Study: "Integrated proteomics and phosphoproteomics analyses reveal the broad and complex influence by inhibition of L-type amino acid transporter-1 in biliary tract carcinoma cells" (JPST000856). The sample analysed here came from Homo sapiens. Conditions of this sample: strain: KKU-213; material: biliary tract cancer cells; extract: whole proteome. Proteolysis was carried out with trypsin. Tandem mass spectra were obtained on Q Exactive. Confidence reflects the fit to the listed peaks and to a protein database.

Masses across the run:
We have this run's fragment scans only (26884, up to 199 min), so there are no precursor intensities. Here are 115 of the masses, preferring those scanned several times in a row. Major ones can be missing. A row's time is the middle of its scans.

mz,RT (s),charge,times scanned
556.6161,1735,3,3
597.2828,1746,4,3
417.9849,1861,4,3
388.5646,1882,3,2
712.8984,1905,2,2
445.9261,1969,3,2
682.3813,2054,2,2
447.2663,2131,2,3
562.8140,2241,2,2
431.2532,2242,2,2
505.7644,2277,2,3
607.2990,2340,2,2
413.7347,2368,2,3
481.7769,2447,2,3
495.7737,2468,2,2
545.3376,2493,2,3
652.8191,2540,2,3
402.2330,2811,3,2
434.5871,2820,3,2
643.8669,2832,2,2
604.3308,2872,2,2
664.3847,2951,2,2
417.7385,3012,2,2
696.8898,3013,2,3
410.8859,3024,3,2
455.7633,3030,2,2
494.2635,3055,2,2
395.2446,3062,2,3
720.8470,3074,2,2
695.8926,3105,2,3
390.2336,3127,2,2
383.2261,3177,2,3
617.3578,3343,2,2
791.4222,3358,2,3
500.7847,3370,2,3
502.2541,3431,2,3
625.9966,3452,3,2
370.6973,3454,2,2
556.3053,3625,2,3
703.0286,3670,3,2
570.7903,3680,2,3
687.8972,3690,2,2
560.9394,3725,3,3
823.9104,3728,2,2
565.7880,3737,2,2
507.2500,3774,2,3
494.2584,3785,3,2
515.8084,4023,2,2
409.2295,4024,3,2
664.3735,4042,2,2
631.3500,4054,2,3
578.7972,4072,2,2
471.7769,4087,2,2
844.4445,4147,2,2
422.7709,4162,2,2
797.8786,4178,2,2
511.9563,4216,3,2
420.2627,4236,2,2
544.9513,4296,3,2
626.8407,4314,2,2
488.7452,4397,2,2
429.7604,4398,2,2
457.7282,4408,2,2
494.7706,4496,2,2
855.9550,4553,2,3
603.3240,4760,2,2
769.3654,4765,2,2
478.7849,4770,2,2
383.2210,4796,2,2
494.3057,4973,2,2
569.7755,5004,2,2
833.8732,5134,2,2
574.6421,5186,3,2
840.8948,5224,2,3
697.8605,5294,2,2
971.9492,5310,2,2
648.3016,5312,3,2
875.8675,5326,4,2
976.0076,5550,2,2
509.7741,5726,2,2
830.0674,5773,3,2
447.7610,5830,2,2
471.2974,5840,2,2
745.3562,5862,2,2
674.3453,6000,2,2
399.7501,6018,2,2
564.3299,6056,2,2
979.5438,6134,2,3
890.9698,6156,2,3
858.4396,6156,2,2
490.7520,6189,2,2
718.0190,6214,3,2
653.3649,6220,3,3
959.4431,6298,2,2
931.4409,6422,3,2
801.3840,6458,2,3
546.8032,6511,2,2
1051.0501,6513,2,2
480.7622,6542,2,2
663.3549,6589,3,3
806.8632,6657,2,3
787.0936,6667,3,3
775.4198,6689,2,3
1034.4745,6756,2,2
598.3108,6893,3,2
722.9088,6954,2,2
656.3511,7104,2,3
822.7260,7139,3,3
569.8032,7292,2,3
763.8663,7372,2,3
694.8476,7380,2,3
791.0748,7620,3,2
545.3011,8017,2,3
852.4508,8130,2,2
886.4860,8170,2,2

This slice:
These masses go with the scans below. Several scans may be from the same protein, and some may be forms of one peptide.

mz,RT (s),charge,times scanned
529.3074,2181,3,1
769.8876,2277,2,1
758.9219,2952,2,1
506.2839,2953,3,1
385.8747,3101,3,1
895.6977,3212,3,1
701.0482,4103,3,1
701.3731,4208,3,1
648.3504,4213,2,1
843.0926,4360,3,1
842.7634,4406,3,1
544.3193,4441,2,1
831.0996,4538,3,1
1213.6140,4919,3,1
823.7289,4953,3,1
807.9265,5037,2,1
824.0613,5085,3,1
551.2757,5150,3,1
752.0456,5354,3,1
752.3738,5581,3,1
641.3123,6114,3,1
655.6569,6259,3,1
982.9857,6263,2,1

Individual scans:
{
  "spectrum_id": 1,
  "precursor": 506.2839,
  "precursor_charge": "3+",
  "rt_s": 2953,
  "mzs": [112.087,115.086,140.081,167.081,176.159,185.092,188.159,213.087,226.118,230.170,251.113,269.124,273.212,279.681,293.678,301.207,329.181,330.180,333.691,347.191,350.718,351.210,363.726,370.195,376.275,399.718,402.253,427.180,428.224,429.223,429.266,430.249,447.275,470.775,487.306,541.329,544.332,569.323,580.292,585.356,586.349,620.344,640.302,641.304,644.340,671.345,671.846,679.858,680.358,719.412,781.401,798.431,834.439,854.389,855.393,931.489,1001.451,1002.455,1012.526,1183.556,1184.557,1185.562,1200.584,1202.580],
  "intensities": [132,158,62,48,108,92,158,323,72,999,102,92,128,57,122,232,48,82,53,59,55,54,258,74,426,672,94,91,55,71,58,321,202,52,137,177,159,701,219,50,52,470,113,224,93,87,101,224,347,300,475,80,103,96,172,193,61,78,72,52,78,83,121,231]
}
Peak labels:
376.275,y1
620.344,y3
719.412,y4
834.439,y5
931.489,y6
301.207,b1
430.249,b2
586.349,b3
293.678,b3 2+
798.431,b5
399.718,b5 2+
1012.526,b7
487.306,y2-H2O
569.323,b3-NH3
333.691,b4-NH3 2+
781.401,b5-NH3
273.212,a1
402.253,a2
185.092,internal PD-CO
213.087,internal PD
427.180,internal PDVD
112.087,R-NH3 immonium
230.170,cleaved tag
Assignment: [TMT6plex]-AERPDVDEK[TMT6plex], probability 99%

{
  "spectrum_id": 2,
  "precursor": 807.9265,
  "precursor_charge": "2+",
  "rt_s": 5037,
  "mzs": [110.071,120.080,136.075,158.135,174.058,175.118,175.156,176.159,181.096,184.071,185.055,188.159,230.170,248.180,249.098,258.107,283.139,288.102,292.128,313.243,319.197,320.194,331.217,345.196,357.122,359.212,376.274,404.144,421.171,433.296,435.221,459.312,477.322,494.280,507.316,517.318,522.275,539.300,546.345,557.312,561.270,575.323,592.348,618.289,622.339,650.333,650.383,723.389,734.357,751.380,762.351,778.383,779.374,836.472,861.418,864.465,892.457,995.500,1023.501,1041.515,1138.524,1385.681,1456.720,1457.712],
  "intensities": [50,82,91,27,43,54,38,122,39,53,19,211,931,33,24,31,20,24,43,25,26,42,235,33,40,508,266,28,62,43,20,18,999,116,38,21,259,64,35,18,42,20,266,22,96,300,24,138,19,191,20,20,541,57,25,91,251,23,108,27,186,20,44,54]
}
Peak labels:
376.274,y1
477.322,y2
592.348,y3
723.389,y4
836.472,y5
359.212,b1
522.275,b2
650.333,b3
779.374,b4
892.457,b5
1023.501,b6
1138.524,b7
459.312,y2-H2O
575.323,y3-NH3
762.351,b4-NH3
331.217,a1
494.280,a2
622.339,a3
751.380,a4
864.465,a5
995.500,a6
258.107,internal QE
292.128,internal YQ
421.171,internal YQE
136.075,Y immonium
230.170,cleaved tag
Assignment: [TMT6plex]-EYQELMN[Deamidated]TK[TMT6plex], probability 99%

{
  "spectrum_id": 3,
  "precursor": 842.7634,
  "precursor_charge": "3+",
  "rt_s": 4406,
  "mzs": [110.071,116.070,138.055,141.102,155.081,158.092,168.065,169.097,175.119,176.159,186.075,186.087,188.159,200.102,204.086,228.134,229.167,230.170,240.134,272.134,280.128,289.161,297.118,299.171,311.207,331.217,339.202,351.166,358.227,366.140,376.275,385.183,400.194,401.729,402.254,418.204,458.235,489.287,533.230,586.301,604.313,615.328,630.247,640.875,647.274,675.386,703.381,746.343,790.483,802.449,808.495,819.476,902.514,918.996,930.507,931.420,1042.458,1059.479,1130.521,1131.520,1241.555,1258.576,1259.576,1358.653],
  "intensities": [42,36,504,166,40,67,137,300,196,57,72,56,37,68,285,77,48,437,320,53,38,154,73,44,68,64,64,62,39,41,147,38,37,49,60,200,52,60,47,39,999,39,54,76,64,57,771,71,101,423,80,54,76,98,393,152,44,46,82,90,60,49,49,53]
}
Peak labels:
175.119,y1
289.161,y2
418.204,y3
533.230,y4
647.274,y5
746.343,y6
931.420,y8
1059.479,y9
1130.521,y10
1258.576,y11
331.217,b1
402.254,b2
489.287,b3
604.313,b4
703.381,b5
802.449,b6
930.507,b7
158.092,y1-NH3
272.134,y2-NH3
400.194,y3-H2O
630.247,y5-NH3
1042.458,y9-NH3
1241.555,y11-NH3
586.301,b4-H2O
675.386,a5
902.514,a7
141.102,internal PA-CO
169.097,internal PA
186.087,internal QG
200.102,internal QA
228.134,internal VQ
240.134,internal PAA
299.171,internal AVQ
339.202,internal PAAV
385.183,internal QAQG
230.170,cleaved tag
1131.520,y10 isotope
1259.576,y11 isotope
Assignment: [TMT6plex]-TASDVVQPAAVQAQGQVNDENR, probability 99%

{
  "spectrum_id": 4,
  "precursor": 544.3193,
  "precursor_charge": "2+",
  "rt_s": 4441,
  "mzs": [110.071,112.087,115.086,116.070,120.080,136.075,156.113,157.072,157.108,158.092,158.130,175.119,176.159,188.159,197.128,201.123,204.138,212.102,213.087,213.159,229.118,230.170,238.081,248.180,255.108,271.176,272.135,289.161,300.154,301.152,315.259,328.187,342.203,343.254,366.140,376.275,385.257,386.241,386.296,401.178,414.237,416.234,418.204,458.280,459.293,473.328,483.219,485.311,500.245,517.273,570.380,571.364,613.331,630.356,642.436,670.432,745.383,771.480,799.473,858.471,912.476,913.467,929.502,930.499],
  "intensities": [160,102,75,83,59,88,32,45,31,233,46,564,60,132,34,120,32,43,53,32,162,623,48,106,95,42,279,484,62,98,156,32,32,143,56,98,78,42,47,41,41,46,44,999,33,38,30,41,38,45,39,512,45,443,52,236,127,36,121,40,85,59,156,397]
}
Peak labels:
175.119,y1
289.161,y2
418.204,y3
517.273,y4
630.356,y5
745.383,y6
343.254,b1
458.280,b2
571.364,b3
670.432,b4
799.473,b5
157.108,y1-H2O
158.092,y1-NH3
272.135,y2-NH3
401.178,y3-NH3
500.245,y4-NH3
613.331,y5-NH3
315.259,a1
642.436,a4
771.480,a5
201.123,internal DI-CO
213.159,internal IV
229.118,internal DI
328.187,internal DIV
342.203,internal IVE
112.087,R-NH3 immonium
230.170,cleaved tag
Assignment: [TMT6plex]-IDIVENR, probability 99%

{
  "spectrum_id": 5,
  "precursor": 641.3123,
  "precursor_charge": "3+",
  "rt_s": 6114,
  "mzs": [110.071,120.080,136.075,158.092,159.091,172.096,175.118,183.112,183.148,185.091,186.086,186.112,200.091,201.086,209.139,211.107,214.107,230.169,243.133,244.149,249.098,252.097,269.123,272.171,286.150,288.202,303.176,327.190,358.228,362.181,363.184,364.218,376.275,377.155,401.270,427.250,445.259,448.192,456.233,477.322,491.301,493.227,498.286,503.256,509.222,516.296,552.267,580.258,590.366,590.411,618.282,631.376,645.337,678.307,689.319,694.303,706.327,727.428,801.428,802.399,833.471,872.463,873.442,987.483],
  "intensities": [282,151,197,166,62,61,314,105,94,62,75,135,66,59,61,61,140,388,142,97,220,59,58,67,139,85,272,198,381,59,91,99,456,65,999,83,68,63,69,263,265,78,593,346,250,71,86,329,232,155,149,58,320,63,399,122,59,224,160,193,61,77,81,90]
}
Peak labels:
175.118,y1
303.176,y2
503.256,y4
618.282,y5
689.319,y6
802.399,y7
873.442,y8
987.483,y9
358.228,b1
509.222,b2
580.258,b3
694.303,b4
158.092,y1-NH3
286.150,y2-NH3
552.267,a3
230.169,cleaved tag
Assignment: [TMT6plex]-QC[Trioxidation]ANLQNAIADAEQR, probability 90%

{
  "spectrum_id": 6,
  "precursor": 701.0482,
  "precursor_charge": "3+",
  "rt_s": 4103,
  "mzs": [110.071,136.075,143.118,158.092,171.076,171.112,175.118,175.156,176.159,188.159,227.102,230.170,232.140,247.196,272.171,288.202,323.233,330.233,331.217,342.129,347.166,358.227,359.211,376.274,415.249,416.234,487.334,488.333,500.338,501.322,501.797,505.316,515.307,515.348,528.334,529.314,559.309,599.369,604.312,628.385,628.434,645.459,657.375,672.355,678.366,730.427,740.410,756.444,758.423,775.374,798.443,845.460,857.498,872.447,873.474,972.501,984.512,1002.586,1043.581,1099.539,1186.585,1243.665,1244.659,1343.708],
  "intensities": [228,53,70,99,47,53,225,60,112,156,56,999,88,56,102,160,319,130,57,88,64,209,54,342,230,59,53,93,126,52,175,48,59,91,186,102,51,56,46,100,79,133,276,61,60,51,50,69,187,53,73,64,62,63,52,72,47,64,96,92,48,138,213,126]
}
Peak labels:
376.274,y1
645.459,y3
323.233,y3 2+
1002.586,y6
501.797,y6 2+
559.309,y7 2+
1343.708,y9
672.355,y9 2+
872.447,y13 2+
358.227,b1
415.249,b2
528.334,b3
657.375,b4
758.423,b5
984.512,b7
1099.539,b8
515.348,y2-NH3
628.434,y3-NH3
857.498,y5-NH3
740.410,b5-H2O
330.233,a1
500.338,a3
730.427,a5
143.118,internal GI-CO
171.112,internal GI
227.102,internal PE
342.129,internal PED
230.170,cleaved tag
Assignment: [TMT6plex]-QGIETPEDQNDLRK[TMT6plex], probability 99%

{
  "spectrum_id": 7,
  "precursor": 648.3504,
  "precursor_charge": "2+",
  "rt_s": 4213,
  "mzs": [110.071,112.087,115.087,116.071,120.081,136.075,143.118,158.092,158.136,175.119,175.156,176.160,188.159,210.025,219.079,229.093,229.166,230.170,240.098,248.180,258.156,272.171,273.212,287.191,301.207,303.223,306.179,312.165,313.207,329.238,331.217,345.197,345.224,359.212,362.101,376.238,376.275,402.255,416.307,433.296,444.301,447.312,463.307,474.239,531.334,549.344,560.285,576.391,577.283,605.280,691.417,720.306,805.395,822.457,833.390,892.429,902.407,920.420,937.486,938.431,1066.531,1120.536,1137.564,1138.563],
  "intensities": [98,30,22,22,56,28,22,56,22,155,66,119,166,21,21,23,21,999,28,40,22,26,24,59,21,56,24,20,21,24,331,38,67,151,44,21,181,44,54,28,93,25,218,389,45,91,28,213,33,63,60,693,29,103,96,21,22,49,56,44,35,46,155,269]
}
Peak labels:
376.275,y1
463.307,y2
576.391,y3
691.417,y4
822.457,y5
937.486,y6
359.212,b1
474.239,b2
605.280,b3
720.306,b4
833.390,b5
920.420,b6
902.407,b6-H2O
331.217,a1
577.283,a3
805.395,a5
892.429,a6
362.101,internal DMD
230.170,cleaved tag
Assignment: [TMT6plex]-EDMDISK[TMT6plex], probability 99%

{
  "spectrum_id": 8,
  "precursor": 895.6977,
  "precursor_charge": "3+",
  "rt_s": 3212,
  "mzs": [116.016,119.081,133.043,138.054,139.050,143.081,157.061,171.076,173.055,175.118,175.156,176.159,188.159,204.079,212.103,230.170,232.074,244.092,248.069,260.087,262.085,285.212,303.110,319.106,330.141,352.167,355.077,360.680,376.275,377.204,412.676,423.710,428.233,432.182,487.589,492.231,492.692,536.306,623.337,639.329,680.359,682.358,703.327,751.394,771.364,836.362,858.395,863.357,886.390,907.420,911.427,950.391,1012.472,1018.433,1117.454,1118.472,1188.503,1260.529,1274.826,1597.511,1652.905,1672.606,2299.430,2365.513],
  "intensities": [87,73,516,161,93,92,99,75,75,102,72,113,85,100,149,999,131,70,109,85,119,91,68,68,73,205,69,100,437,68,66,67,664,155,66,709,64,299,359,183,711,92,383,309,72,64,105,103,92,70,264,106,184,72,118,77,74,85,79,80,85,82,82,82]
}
Peak labels:
376.275,y1
536.306,y2
623.337,y3
680.359,y4
377.204,b1
492.231,b2
703.327,b4
863.357,b5
950.391,b6
428.233,b2-CH4SO
639.329,b4-CH4SO
886.390,b6-CH4SO
1117.454,b8-CH4SO
319.106,internal SC[Carbamidomethyl]A
133.043,C(cam) immonium
230.170,cleaved tag
Assignment: [TMT6plex]-M[Oxidation]DPNC[Carbamidomethyl]SC[Carbamidomethyl]ATGGSC[Carbamidomethyl]TC[Carbamidomethyl]TGSC[Carbamidomethyl]K[TMT6plex], probability 90%

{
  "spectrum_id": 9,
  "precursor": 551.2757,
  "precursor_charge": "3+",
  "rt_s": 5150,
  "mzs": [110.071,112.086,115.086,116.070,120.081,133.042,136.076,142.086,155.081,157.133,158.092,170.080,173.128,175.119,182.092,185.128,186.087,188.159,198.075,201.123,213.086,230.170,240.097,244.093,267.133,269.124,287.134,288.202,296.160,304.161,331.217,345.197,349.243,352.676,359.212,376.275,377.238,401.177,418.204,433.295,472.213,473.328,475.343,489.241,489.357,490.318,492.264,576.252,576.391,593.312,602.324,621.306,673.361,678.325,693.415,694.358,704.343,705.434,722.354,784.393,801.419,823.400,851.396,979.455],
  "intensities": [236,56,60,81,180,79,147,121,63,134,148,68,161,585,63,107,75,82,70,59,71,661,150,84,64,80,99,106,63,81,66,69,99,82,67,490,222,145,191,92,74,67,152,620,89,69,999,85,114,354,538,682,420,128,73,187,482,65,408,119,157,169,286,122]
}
Peak labels:
175.119,y1
304.161,y2
418.204,y3
489.241,y4
602.324,y5
673.361,y6
801.419,y7
377.238,b1
492.264,b2
621.306,b3
722.354,b4
851.396,b5
979.455,b6
158.092,y1-NH3
287.134,y2-NH3
401.177,y3-NH3
472.213,y4-NH3
784.393,y7-NH3
704.343,b4-H2O
349.243,a1
593.312,a3
694.358,a4
823.400,a5
157.133,internal AL-CO
185.128,internal AL
186.087,internal AN
244.093,internal NE
112.086,R-NH3 immonium
120.081,F immonium
230.170,cleaved tag
Assignment: [TMT6plex]-FDETEQALANER, probability 99%

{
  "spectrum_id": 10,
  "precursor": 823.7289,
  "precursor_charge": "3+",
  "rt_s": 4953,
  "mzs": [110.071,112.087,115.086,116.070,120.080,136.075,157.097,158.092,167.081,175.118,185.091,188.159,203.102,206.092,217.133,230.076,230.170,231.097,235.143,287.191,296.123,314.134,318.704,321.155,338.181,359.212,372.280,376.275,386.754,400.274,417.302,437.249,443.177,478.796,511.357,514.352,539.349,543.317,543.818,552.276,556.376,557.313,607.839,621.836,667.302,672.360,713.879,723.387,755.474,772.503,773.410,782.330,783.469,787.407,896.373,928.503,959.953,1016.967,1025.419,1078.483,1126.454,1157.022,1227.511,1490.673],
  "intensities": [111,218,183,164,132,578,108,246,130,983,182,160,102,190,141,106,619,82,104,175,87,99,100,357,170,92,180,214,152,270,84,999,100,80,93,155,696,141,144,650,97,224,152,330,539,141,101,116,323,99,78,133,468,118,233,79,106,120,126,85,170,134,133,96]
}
Peak labels:
175.118,y1
338.181,y2
437.249,y3
552.276,y4
667.302,y5
782.330,y6
896.373,y7
1025.419,y8
1126.454,y9
1227.511,y10
287.191,b1
400.274,b2
556.376,b3
557.313,b8 2+
621.836,b9 2+
672.360,b10 2+
787.407,b12 2+
1016.967,b16 2+
158.092,y1-NH3
321.155,y2-NH3
539.349,b3-NH3
318.704,b4-NH3 2+
783.469,b5-NH3
713.879,b11-H2O 2+
372.280,a2
157.097,internal PS-CO
167.081,internal PS-H2O
185.091,internal PS
203.102,internal TT
230.076,internal ND
231.097,internal ET
296.123,internal PSE-H2O
314.134,internal PSE
443.177,internal PSEE
112.087,R-NH3 immonium
120.080,F immonium
136.075,Y immonium
230.170,cleaved tag
Assignment: [TMT6plex]-GIRPFPSEETTENDDDVYR, probability 99%

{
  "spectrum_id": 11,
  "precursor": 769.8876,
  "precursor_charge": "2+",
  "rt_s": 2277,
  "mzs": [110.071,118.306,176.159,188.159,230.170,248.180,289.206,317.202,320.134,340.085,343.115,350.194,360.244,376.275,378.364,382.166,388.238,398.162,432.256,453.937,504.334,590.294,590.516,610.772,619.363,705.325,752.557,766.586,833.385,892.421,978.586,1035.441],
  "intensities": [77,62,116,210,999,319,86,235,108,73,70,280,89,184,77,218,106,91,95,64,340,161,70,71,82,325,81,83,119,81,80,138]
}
Peak labels:
376.275,y1
504.334,y2
619.363,y3
317.202,b1
388.238,b2
590.294,b4
705.325,b5
833.385,b6
1035.441,b8
289.206,a1
360.244,a2
230.170,cleaved tag
Assignment: [TMT6plex]-SASDDQSDQK[TMT6plex], probability 99%

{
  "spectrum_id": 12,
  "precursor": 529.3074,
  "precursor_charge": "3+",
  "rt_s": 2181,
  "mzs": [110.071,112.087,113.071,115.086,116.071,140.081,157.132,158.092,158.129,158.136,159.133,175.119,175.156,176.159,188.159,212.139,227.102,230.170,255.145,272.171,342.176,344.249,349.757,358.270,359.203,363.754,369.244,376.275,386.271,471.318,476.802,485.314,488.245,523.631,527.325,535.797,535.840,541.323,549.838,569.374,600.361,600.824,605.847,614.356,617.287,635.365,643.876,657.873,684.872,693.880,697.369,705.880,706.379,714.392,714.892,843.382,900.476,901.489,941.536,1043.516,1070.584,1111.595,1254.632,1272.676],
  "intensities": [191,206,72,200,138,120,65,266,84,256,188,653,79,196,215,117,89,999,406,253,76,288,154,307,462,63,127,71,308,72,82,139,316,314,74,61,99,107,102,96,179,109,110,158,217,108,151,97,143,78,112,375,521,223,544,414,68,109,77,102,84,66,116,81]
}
Peak labels:
175.119,y1
272.171,y2
359.203,y3
488.245,y4
617.287,y5
843.382,y7
600.824,y8 2+
386.271,b1
485.314,b4 2+
549.838,b5 2+
614.356,b6 2+
657.873,b7 2+
158.092,y1-NH3
255.145,y2-NH3
342.176,y3-NH3
363.754,b2-NH3 2+
476.802,b4-NH3 2+
541.323,b5-NH3 2+
605.847,b6-NH3 2+
523.631,p-NH3 3+
227.102,internal PE
112.087,R-NH3 immonium
230.170,cleaved tag
Assignment: [TMT6plex]-RK[TMT6plex]PEEESPR, probability 99%

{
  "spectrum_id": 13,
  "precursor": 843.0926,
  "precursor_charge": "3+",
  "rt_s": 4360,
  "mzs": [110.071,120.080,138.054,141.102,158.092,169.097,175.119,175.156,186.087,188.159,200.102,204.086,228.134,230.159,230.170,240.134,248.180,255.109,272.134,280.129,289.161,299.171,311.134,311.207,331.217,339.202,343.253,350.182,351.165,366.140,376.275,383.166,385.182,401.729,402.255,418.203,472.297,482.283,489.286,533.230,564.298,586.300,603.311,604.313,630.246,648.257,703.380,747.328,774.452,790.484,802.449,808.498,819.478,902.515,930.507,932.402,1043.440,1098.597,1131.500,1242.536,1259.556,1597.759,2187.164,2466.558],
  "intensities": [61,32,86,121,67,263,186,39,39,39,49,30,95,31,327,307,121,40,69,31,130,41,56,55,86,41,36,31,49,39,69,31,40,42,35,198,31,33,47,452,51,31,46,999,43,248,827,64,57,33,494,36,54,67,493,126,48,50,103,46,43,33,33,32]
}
Relative to scan 3, this peptide measures about 0.99 Da heavier. The peaks in common include that scan's b4, b5, b6, b7, y1, y2, y3 and y4. Moved by the same mass: that scan's y5 to 648.257, y6 to 747.328, y8 to 932.402, y10 to 1131.500, y11 to 1259.556.
Peak labels:
175.119,y1
289.161,y2
418.203,y3
533.230,y4
648.257,y5
747.328,y6
932.402,y8
1131.500,y10
1259.556,y11
1597.759,y15
331.217,b1
402.255,b2
489.286,b3
604.313,b4
703.380,b5
802.449,b6
930.507,b7
1098.597,b9
158.092,y1-NH3
272.134,y2-NH3
630.246,y5-H2O
1043.440,y9-NH3
1242.536,y11-NH3
586.300,b4-H2O
774.452,a6
902.515,a7
141.102,internal PA-CO
169.097,internal PA
186.087,internal QG
200.102,internal QA
228.134,internal VQ
240.134,internal PAA
299.171,internal AVQ
339.202,internal PAAV
385.182,internal QAQG
230.170,cleaved tag
Assignment: [TMT6plex]-TASDVVQPAAVQAQGQVN[Deamidated]DENR, probability 99%

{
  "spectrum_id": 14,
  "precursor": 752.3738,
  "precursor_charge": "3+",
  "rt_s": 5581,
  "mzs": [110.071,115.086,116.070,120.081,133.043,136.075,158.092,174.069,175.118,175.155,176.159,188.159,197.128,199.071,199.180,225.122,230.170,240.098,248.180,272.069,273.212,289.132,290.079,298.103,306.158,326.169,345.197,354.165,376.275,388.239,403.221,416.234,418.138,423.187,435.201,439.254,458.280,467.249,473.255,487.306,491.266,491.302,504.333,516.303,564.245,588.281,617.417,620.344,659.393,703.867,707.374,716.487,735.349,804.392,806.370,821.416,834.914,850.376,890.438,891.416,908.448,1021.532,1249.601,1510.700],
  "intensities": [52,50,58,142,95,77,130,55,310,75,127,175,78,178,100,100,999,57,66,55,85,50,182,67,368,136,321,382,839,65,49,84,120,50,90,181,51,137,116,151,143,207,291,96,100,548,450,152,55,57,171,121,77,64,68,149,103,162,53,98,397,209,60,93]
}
Peak labels:
175.118,y1
306.158,y2
435.201,y3
564.245,y4
806.370,y6
345.197,b1
416.234,b2
473.255,b3
588.281,b4
735.349,b5
850.376,b6
158.092,y1-NH3
289.132,y2-NH3
388.239,a2
120.081,F immonium
230.170,cleaved tag
Assignment: [TMT6plex]-DAGN[Deamidated]FDQNK[TMT6plex]LEEEMR, probability 99%

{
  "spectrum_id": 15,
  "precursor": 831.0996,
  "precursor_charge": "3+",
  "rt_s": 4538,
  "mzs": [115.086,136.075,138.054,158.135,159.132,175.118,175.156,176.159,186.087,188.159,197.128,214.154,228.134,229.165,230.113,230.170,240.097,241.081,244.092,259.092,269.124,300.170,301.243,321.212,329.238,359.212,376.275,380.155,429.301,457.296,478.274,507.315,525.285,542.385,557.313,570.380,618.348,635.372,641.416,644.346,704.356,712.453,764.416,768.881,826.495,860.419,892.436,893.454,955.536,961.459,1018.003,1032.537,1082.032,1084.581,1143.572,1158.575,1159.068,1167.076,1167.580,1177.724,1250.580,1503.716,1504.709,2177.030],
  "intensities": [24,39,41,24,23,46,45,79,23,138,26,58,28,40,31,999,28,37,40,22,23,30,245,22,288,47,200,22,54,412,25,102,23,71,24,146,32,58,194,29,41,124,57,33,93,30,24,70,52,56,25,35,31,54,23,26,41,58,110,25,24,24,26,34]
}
Peak labels:
376.275,y1
507.315,y2
635.372,y3
764.416,y4
893.454,y5
525.285,y6 2+
704.356,y9 2+
768.881,y10 2+
961.459,y14 2+
1018.003,y15 2+
1082.032,y16 2+
329.238,b1
457.296,b2
570.380,b3
641.416,b4
712.453,b5
826.495,b6
955.536,b7
1084.581,b8
618.348,y3-NH3
1032.537,y6-NH3
301.243,a1
429.301,a2
542.385,a3
186.087,internal AN
230.113,internal TQ
241.081,internal EE-H2O
244.092,internal NE
259.092,internal EE
230.170,cleaved tag
Assignment: [TMT6plex]-VQIAANEETQEREEQMK[TMT6plex], probability 99%

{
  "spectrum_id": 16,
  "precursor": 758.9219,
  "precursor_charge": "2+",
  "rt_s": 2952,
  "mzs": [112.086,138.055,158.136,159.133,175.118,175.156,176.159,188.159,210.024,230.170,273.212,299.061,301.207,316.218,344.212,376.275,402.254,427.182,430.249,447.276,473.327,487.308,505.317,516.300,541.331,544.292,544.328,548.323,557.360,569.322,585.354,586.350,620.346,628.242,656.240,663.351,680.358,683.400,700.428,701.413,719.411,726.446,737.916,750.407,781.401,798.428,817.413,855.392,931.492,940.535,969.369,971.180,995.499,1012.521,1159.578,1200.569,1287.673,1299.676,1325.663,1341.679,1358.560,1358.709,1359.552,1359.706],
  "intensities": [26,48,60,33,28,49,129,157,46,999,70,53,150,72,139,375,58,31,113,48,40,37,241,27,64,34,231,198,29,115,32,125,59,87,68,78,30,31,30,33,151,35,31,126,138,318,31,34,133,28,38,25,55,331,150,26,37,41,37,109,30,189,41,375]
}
Same neutral mass as scan 1, in a different charge state and at about the same time. Recurring here: scan 1's b2, b3, b5, b7, y1, y3, y4 and y6.
Peak labels:
376.275,y1
505.317,y2
620.346,y3
719.411,y4
931.492,y6
301.207,b1
430.249,b2
586.350,b3
683.400,b4
798.428,b5
1012.521,b7
487.308,y2-H2O
817.413,y5-NH3
569.322,b3-NH3
781.401,b5-NH3
995.499,b7-NH3
273.212,a1
402.254,a2
750.407,p-NH3 2+
427.182,internal PDVD
112.086,R-NH3 immonium
230.170,cleaved tag
Assignment: [TMT6plex]-AERPDVDEK[TMT6plex], probability 99%

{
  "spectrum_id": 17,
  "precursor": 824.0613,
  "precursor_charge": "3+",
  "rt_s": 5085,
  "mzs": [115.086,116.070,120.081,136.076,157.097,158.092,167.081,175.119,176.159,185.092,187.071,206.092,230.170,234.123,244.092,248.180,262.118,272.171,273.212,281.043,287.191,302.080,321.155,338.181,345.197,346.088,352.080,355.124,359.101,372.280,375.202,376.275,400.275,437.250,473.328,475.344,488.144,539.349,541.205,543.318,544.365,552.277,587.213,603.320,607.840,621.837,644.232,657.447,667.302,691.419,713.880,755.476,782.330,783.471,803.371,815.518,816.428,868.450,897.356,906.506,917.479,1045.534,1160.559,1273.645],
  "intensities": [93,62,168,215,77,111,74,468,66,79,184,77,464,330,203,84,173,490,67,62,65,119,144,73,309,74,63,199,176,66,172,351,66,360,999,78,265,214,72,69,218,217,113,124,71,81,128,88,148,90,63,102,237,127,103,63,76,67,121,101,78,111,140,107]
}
Against scan 10, this peptide measures about 1.00 Da heavier. Shared peaks include scan 10's b2, b9 2+, y1, y2, y3, y4, y5 and y6. Moved by the same mass: that scan's y7 to 897.356.
Peak labels:
175.119,y1
338.181,y2
437.250,y3
552.277,y4
667.302,y5
782.330,y6
897.356,y7
287.191,b1
400.275,b2
621.837,b9 2+
158.092,y1-NH3
321.155,y2-NH3
539.349,b3-NH3
783.471,b5-NH3
713.880,b11-H2O 2+
372.280,a2
346.088,internal N[Deamidated]DD
120.081,F immonium
136.076,Y immonium
230.170,cleaved tag
Assignment: [TMT6plex]-GIRPFPSEETTEN[Deamidated]DDDVYR, probability 90% or [TMT6plex]-GIRPFPSEETTENDDDVYR picked at isotope +1, probability 10%
A deamidated peptide is hard to tell from a heavier isotope of the unmodified one.

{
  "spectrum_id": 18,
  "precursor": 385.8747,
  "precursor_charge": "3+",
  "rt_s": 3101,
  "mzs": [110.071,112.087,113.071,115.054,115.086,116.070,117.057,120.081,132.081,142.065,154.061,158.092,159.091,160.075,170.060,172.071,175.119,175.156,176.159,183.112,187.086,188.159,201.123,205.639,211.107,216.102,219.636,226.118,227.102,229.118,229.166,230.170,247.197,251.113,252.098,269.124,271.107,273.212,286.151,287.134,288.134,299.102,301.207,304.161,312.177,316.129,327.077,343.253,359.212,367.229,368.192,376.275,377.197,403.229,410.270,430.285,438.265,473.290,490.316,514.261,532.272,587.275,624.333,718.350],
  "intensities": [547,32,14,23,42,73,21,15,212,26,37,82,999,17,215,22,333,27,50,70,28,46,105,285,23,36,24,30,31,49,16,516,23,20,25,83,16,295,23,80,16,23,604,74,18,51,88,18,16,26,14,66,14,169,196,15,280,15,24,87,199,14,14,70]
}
Peak labels:
175.119,y1
304.161,y2
403.229,y3
532.272,y4
718.350,y5
301.207,b1
438.265,b2
219.636,b2 2+
377.197,b4 2+
158.092,y1-NH3
286.151,y2-H2O
287.134,y2-NH3
514.261,y4-H2O
368.192,b4-H2O 2+
273.212,a1
410.270,a2
201.123,internal EV-CO
211.107,internal EV-H2O
229.118,internal EV
288.134,internal WE-CO
316.129,internal WE
110.071,H immonium
112.087,R-NH3 immonium
159.091,W immonium
230.170,cleaved tag
Assignment: [TMT6plex]-AHWEVER, probability 99%

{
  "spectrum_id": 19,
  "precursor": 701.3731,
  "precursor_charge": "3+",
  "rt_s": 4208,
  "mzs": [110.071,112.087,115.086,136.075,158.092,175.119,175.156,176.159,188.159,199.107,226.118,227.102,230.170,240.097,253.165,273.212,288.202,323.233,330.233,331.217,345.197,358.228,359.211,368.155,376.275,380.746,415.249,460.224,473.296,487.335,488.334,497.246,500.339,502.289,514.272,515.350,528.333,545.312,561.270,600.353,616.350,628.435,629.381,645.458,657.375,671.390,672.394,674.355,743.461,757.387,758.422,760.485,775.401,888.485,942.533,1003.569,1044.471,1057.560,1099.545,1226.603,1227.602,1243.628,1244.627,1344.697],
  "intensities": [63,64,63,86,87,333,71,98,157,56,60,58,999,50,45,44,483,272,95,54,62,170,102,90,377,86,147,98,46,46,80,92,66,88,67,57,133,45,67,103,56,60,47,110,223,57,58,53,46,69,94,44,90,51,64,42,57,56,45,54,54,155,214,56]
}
Relative to scan 6, this peptide measures about 0.97 Da heavier. Shared peaks include that scan's b2, b3, b4, b5, b8, y1, y3 and y3 2+. Shifted by that mass, divided by the ion's charge: that scan's y6 to 1003.569, y6 2+ to 502.289, y9 to 1344.697.
Peak labels:
376.275,y1
645.458,y3
323.233,y3 2+
760.485,y4
380.746,y4 2+
1003.569,y6
502.289,y6 2+
1344.697,y9
358.228,b1
415.249,b2
528.333,b3
657.375,b4
758.422,b5
1099.545,b8
1227.602,b9
515.350,y2-NH3
628.435,y3-NH3
743.461,y4-NH3
330.233,a1
500.339,a3
629.381,a4
112.087,R-NH3 immonium
230.170,cleaved tag
Assignment: [TMT6plex]-QGIETPEDQN[Deamidated]DLRK[TMT6plex], probability 95%

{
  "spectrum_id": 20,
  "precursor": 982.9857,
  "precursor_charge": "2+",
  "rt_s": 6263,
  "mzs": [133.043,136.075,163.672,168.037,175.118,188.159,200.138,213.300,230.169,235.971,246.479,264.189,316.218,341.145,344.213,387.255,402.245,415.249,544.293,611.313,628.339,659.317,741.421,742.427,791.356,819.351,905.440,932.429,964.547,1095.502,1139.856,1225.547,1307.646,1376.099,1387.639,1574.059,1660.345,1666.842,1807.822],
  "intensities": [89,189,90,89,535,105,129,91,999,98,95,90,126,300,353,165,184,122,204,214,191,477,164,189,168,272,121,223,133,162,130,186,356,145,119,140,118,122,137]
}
Peak labels:
175.118,y1
402.245,y3
628.339,y5
741.421,y6
344.213,b1
415.249,b2
544.293,b3
659.317,b4
819.351,b5
932.429,b6
1095.502,b7
611.313,y5-NH3
316.218,a1
387.255,a2
791.356,a5
341.145,internal PEN
133.043,C(cam) immonium
136.075,Y immonium
230.169,cleaved tag
Assignment: [TMT6plex]-NAEDC[Carbamidomethyl]LYELPENIR, probability 99%

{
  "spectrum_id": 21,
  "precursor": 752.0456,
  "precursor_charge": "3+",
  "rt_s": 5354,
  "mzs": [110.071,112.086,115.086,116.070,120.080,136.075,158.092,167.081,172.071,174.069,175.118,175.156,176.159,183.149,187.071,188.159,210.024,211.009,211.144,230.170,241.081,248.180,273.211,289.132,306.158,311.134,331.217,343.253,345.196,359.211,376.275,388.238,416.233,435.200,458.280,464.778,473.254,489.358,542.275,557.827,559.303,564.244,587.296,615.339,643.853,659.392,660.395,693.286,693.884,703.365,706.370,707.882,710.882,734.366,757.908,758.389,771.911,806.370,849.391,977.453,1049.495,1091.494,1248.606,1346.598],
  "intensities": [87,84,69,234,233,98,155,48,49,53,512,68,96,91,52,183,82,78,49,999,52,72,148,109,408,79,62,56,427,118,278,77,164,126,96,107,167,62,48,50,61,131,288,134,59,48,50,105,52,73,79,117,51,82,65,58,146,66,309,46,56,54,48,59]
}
Against scan 14, the neutral mass is about 0.98 Da lighter. Recurring here: that scan's b1, b2, b3, y1, y2, y3, y4 and y6. Shifted by that mass: scan 14's b4 to 587.296, b5 to 734.366, b6 to 849.391.
Peak labels:
175.118,y1
306.158,y2
435.200,y3
564.244,y4
693.286,y5
806.370,y6
703.365,y9 2+
345.196,b1
416.233,b2
473.254,b3
587.296,b4
734.366,b5
849.391,b6
977.453,b7
1091.494,b8
158.092,y1-NH3
289.132,y2-NH3
388.238,a2
559.303,a4
706.370,a5
172.071,internal GN
112.086,R-NH3 immonium
120.080,F immonium
230.170,cleaved tag
Assignment: [TMT6plex]-DAGNFDQNK[TMT6plex]LEEEMR, probability 99%

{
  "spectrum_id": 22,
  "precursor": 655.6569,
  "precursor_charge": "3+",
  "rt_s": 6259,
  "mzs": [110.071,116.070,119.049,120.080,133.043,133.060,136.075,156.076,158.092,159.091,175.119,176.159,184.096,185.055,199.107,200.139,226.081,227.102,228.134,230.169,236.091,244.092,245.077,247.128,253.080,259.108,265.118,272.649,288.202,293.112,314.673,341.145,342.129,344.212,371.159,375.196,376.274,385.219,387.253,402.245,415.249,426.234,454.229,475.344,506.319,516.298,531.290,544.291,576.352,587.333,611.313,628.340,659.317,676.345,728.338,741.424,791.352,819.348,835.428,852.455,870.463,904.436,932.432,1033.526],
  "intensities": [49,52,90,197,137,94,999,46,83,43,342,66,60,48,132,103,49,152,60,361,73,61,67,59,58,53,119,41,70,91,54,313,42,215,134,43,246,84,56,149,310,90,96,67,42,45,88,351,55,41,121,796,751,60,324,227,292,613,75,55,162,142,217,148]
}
Same neutral mass as scan 20, at another charge and at about the same time. Recurring here: scan 20's b3, b4, b5, b6, y1, y3, y5 and y6.
Peak labels:
175.119,y1
288.202,y2
402.245,y3
531.290,y4
628.340,y5
314.673,y5 2+
741.424,y6
870.463,y7
1033.526,y8
344.212,b1
415.249,b2
544.291,b3
659.317,b4
819.348,b5
932.432,b6
158.092,y1-NH3
385.219,y3-NH3
611.313,y5-NH3
852.455,y7-H2O
387.253,a2
516.298,a3
791.352,a5
904.436,a6
199.107,internal PE-CO
200.139,internal NI-CO
226.081,internal EN-H2O
227.102,internal PE
228.134,internal NI
244.092,internal EN
245.077,internal ED
265.118,internal YE-CO
293.112,internal YE
341.145,internal PEN
454.229,internal LPEN
133.043,C(cam) immonium
136.075,Y immonium
230.169,cleaved tag
Assignment: [TMT6plex]-NAEDC[Carbamidomethyl]LYELPENIR, probability 99%

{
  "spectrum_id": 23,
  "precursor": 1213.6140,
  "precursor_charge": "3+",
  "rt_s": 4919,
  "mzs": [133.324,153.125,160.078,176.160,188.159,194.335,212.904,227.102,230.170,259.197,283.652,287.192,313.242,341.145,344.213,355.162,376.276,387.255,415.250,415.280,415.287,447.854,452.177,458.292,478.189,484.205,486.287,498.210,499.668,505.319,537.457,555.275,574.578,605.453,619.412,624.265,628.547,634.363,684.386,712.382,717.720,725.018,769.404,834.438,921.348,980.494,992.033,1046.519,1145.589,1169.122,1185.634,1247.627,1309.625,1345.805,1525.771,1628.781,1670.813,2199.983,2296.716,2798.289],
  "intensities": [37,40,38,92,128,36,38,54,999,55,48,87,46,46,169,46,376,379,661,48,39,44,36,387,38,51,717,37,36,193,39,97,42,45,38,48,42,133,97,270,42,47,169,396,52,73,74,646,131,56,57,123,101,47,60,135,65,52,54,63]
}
Peak labels:
376.276,y1
505.319,y2
634.363,y3
834.438,y5
1046.519,y7
1145.589,y8
1628.781,y12
287.192,b1
344.213,b2
415.250,b3
486.287,b4
712.382,b6
769.404,b7
980.494,b9
1309.625,b12
1247.627,b21 2+
259.197,a1
387.255,a3
458.292,a4
684.386,a6
227.102,internal PE
341.145,internal PNE
355.162,internal PEQ
415.287,internal GK[TMT6plex]
484.205,internal PEQE
624.265,internal PEGPNE
230.170,cleaved tag
Assignment: [TMT6plex]-GGAAPEGPNEAEVTSGK[TMT6plex]PEQEVPDAEEEK[TMT6plex], probability 99%

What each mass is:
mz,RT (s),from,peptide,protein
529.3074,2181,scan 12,[TMT6plex]-RK[TMT6plex]PEEESPR,NASP
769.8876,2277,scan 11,[TMT6plex]-SASDDQSDQK[TMT6plex],P4HA1
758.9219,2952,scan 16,[TMT6plex]-AERPDVDEK[TMT6plex],DYNC1H1
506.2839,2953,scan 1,[TMT6plex]-AERPDVDEK[TMT6plex],DYNC1H1
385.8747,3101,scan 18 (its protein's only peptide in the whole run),[TMT6plex]-AHWEVER,STRN3 (rests on one peptide)
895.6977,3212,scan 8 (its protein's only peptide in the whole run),[TMT6plex]-M[Oxidation]DPNC[Carbamidomethyl]SC[Carbamidomethyl]ATGGSC[Carbamidomethyl]TC[Carbamidomethyl]TGSC[Carbamidomethyl]K[TMT6plex],MT1A (rests on one peptide)
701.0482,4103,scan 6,[TMT6plex]-QGIETPEDQNDLRK[TMT6plex],SF1
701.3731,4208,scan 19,[TMT6plex]-QGIETPEDQN[Deamidated]DLRK[TMT6plex],SF1
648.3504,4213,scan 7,[TMT6plex]-EDMDISK[TMT6plex],NASP
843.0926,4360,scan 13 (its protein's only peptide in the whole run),[TMT6plex]-TASDVVQPAAVQAQGQVN[Deamidated]DENR,LSM14B (rests on one peptide)
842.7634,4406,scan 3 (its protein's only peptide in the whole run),[TMT6plex]-TASDVVQPAAVQAQGQVNDENR,LSM14B (rests on one peptide)
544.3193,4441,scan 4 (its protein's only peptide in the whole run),[TMT6plex]-IDIVENR,ASS1 (rests on one peptide)
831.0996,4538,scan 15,[TMT6plex]-VQIAANEETQEREEQMK[TMT6plex],NASP
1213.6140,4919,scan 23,[TMT6plex]-GGAAPEGPNEAEVTSGK[TMT6plex]PEQEVPDAEEEK[TMT6plex],NASP
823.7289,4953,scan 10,[TMT6plex]-GIRPFPSEETTENDDDVYR,VAV2
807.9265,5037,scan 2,[TMT6plex]-EYQELMN[Deamidated]TK[TMT6plex],"KRT5 (or a close relative), a contaminant"
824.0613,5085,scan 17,[TMT6plex]-GIRPFPSEETTEN[Deamidated]DDDVYR,VAV2
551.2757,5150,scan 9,[TMT6plex]-FDETEQALANER,DDX46
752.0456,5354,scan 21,[TMT6plex]-DAGNFDQNK[TMT6plex]LEEEMR,DDX46
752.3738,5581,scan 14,[TMT6plex]-DAGN[Deamidated]FDQNK[TMT6plex]LEEEMR,DDX46
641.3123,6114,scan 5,[TMT6plex]-QC[Trioxidation]ANLQNAIADAEQR,"KRT5 (or a close relative), a contaminant"
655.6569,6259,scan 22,[TMT6plex]-NAEDC[Carbamidomethyl]LYELPENIR,C9orf78
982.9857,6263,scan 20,[TMT6plex]-NAEDC[Carbamidomethyl]LYELPENIR,C9orf78

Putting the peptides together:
- Scans 2 and 5: 2 peptides of Keratin, type II cytoskeletal 5 (KRT5, P13647), a common contaminant. These scans cover residues 406-420 and 452-460 of its 590 residues.
- Scans 7, 12, 15 and 23: 4 peptides of Nuclear autoantigenic sperm protein (NASP, P49321). These scans cover residues 184-190, 215-243, 456-472 and 720-728 of its 788 residues.
- Scans 9, 14 and 21: 2 peptides of Probable ATP-dependent RNA helicase DDX46 (DDX46, Q7L014). These scans cover residues 147-161 and 780-791 of its 1031 residues.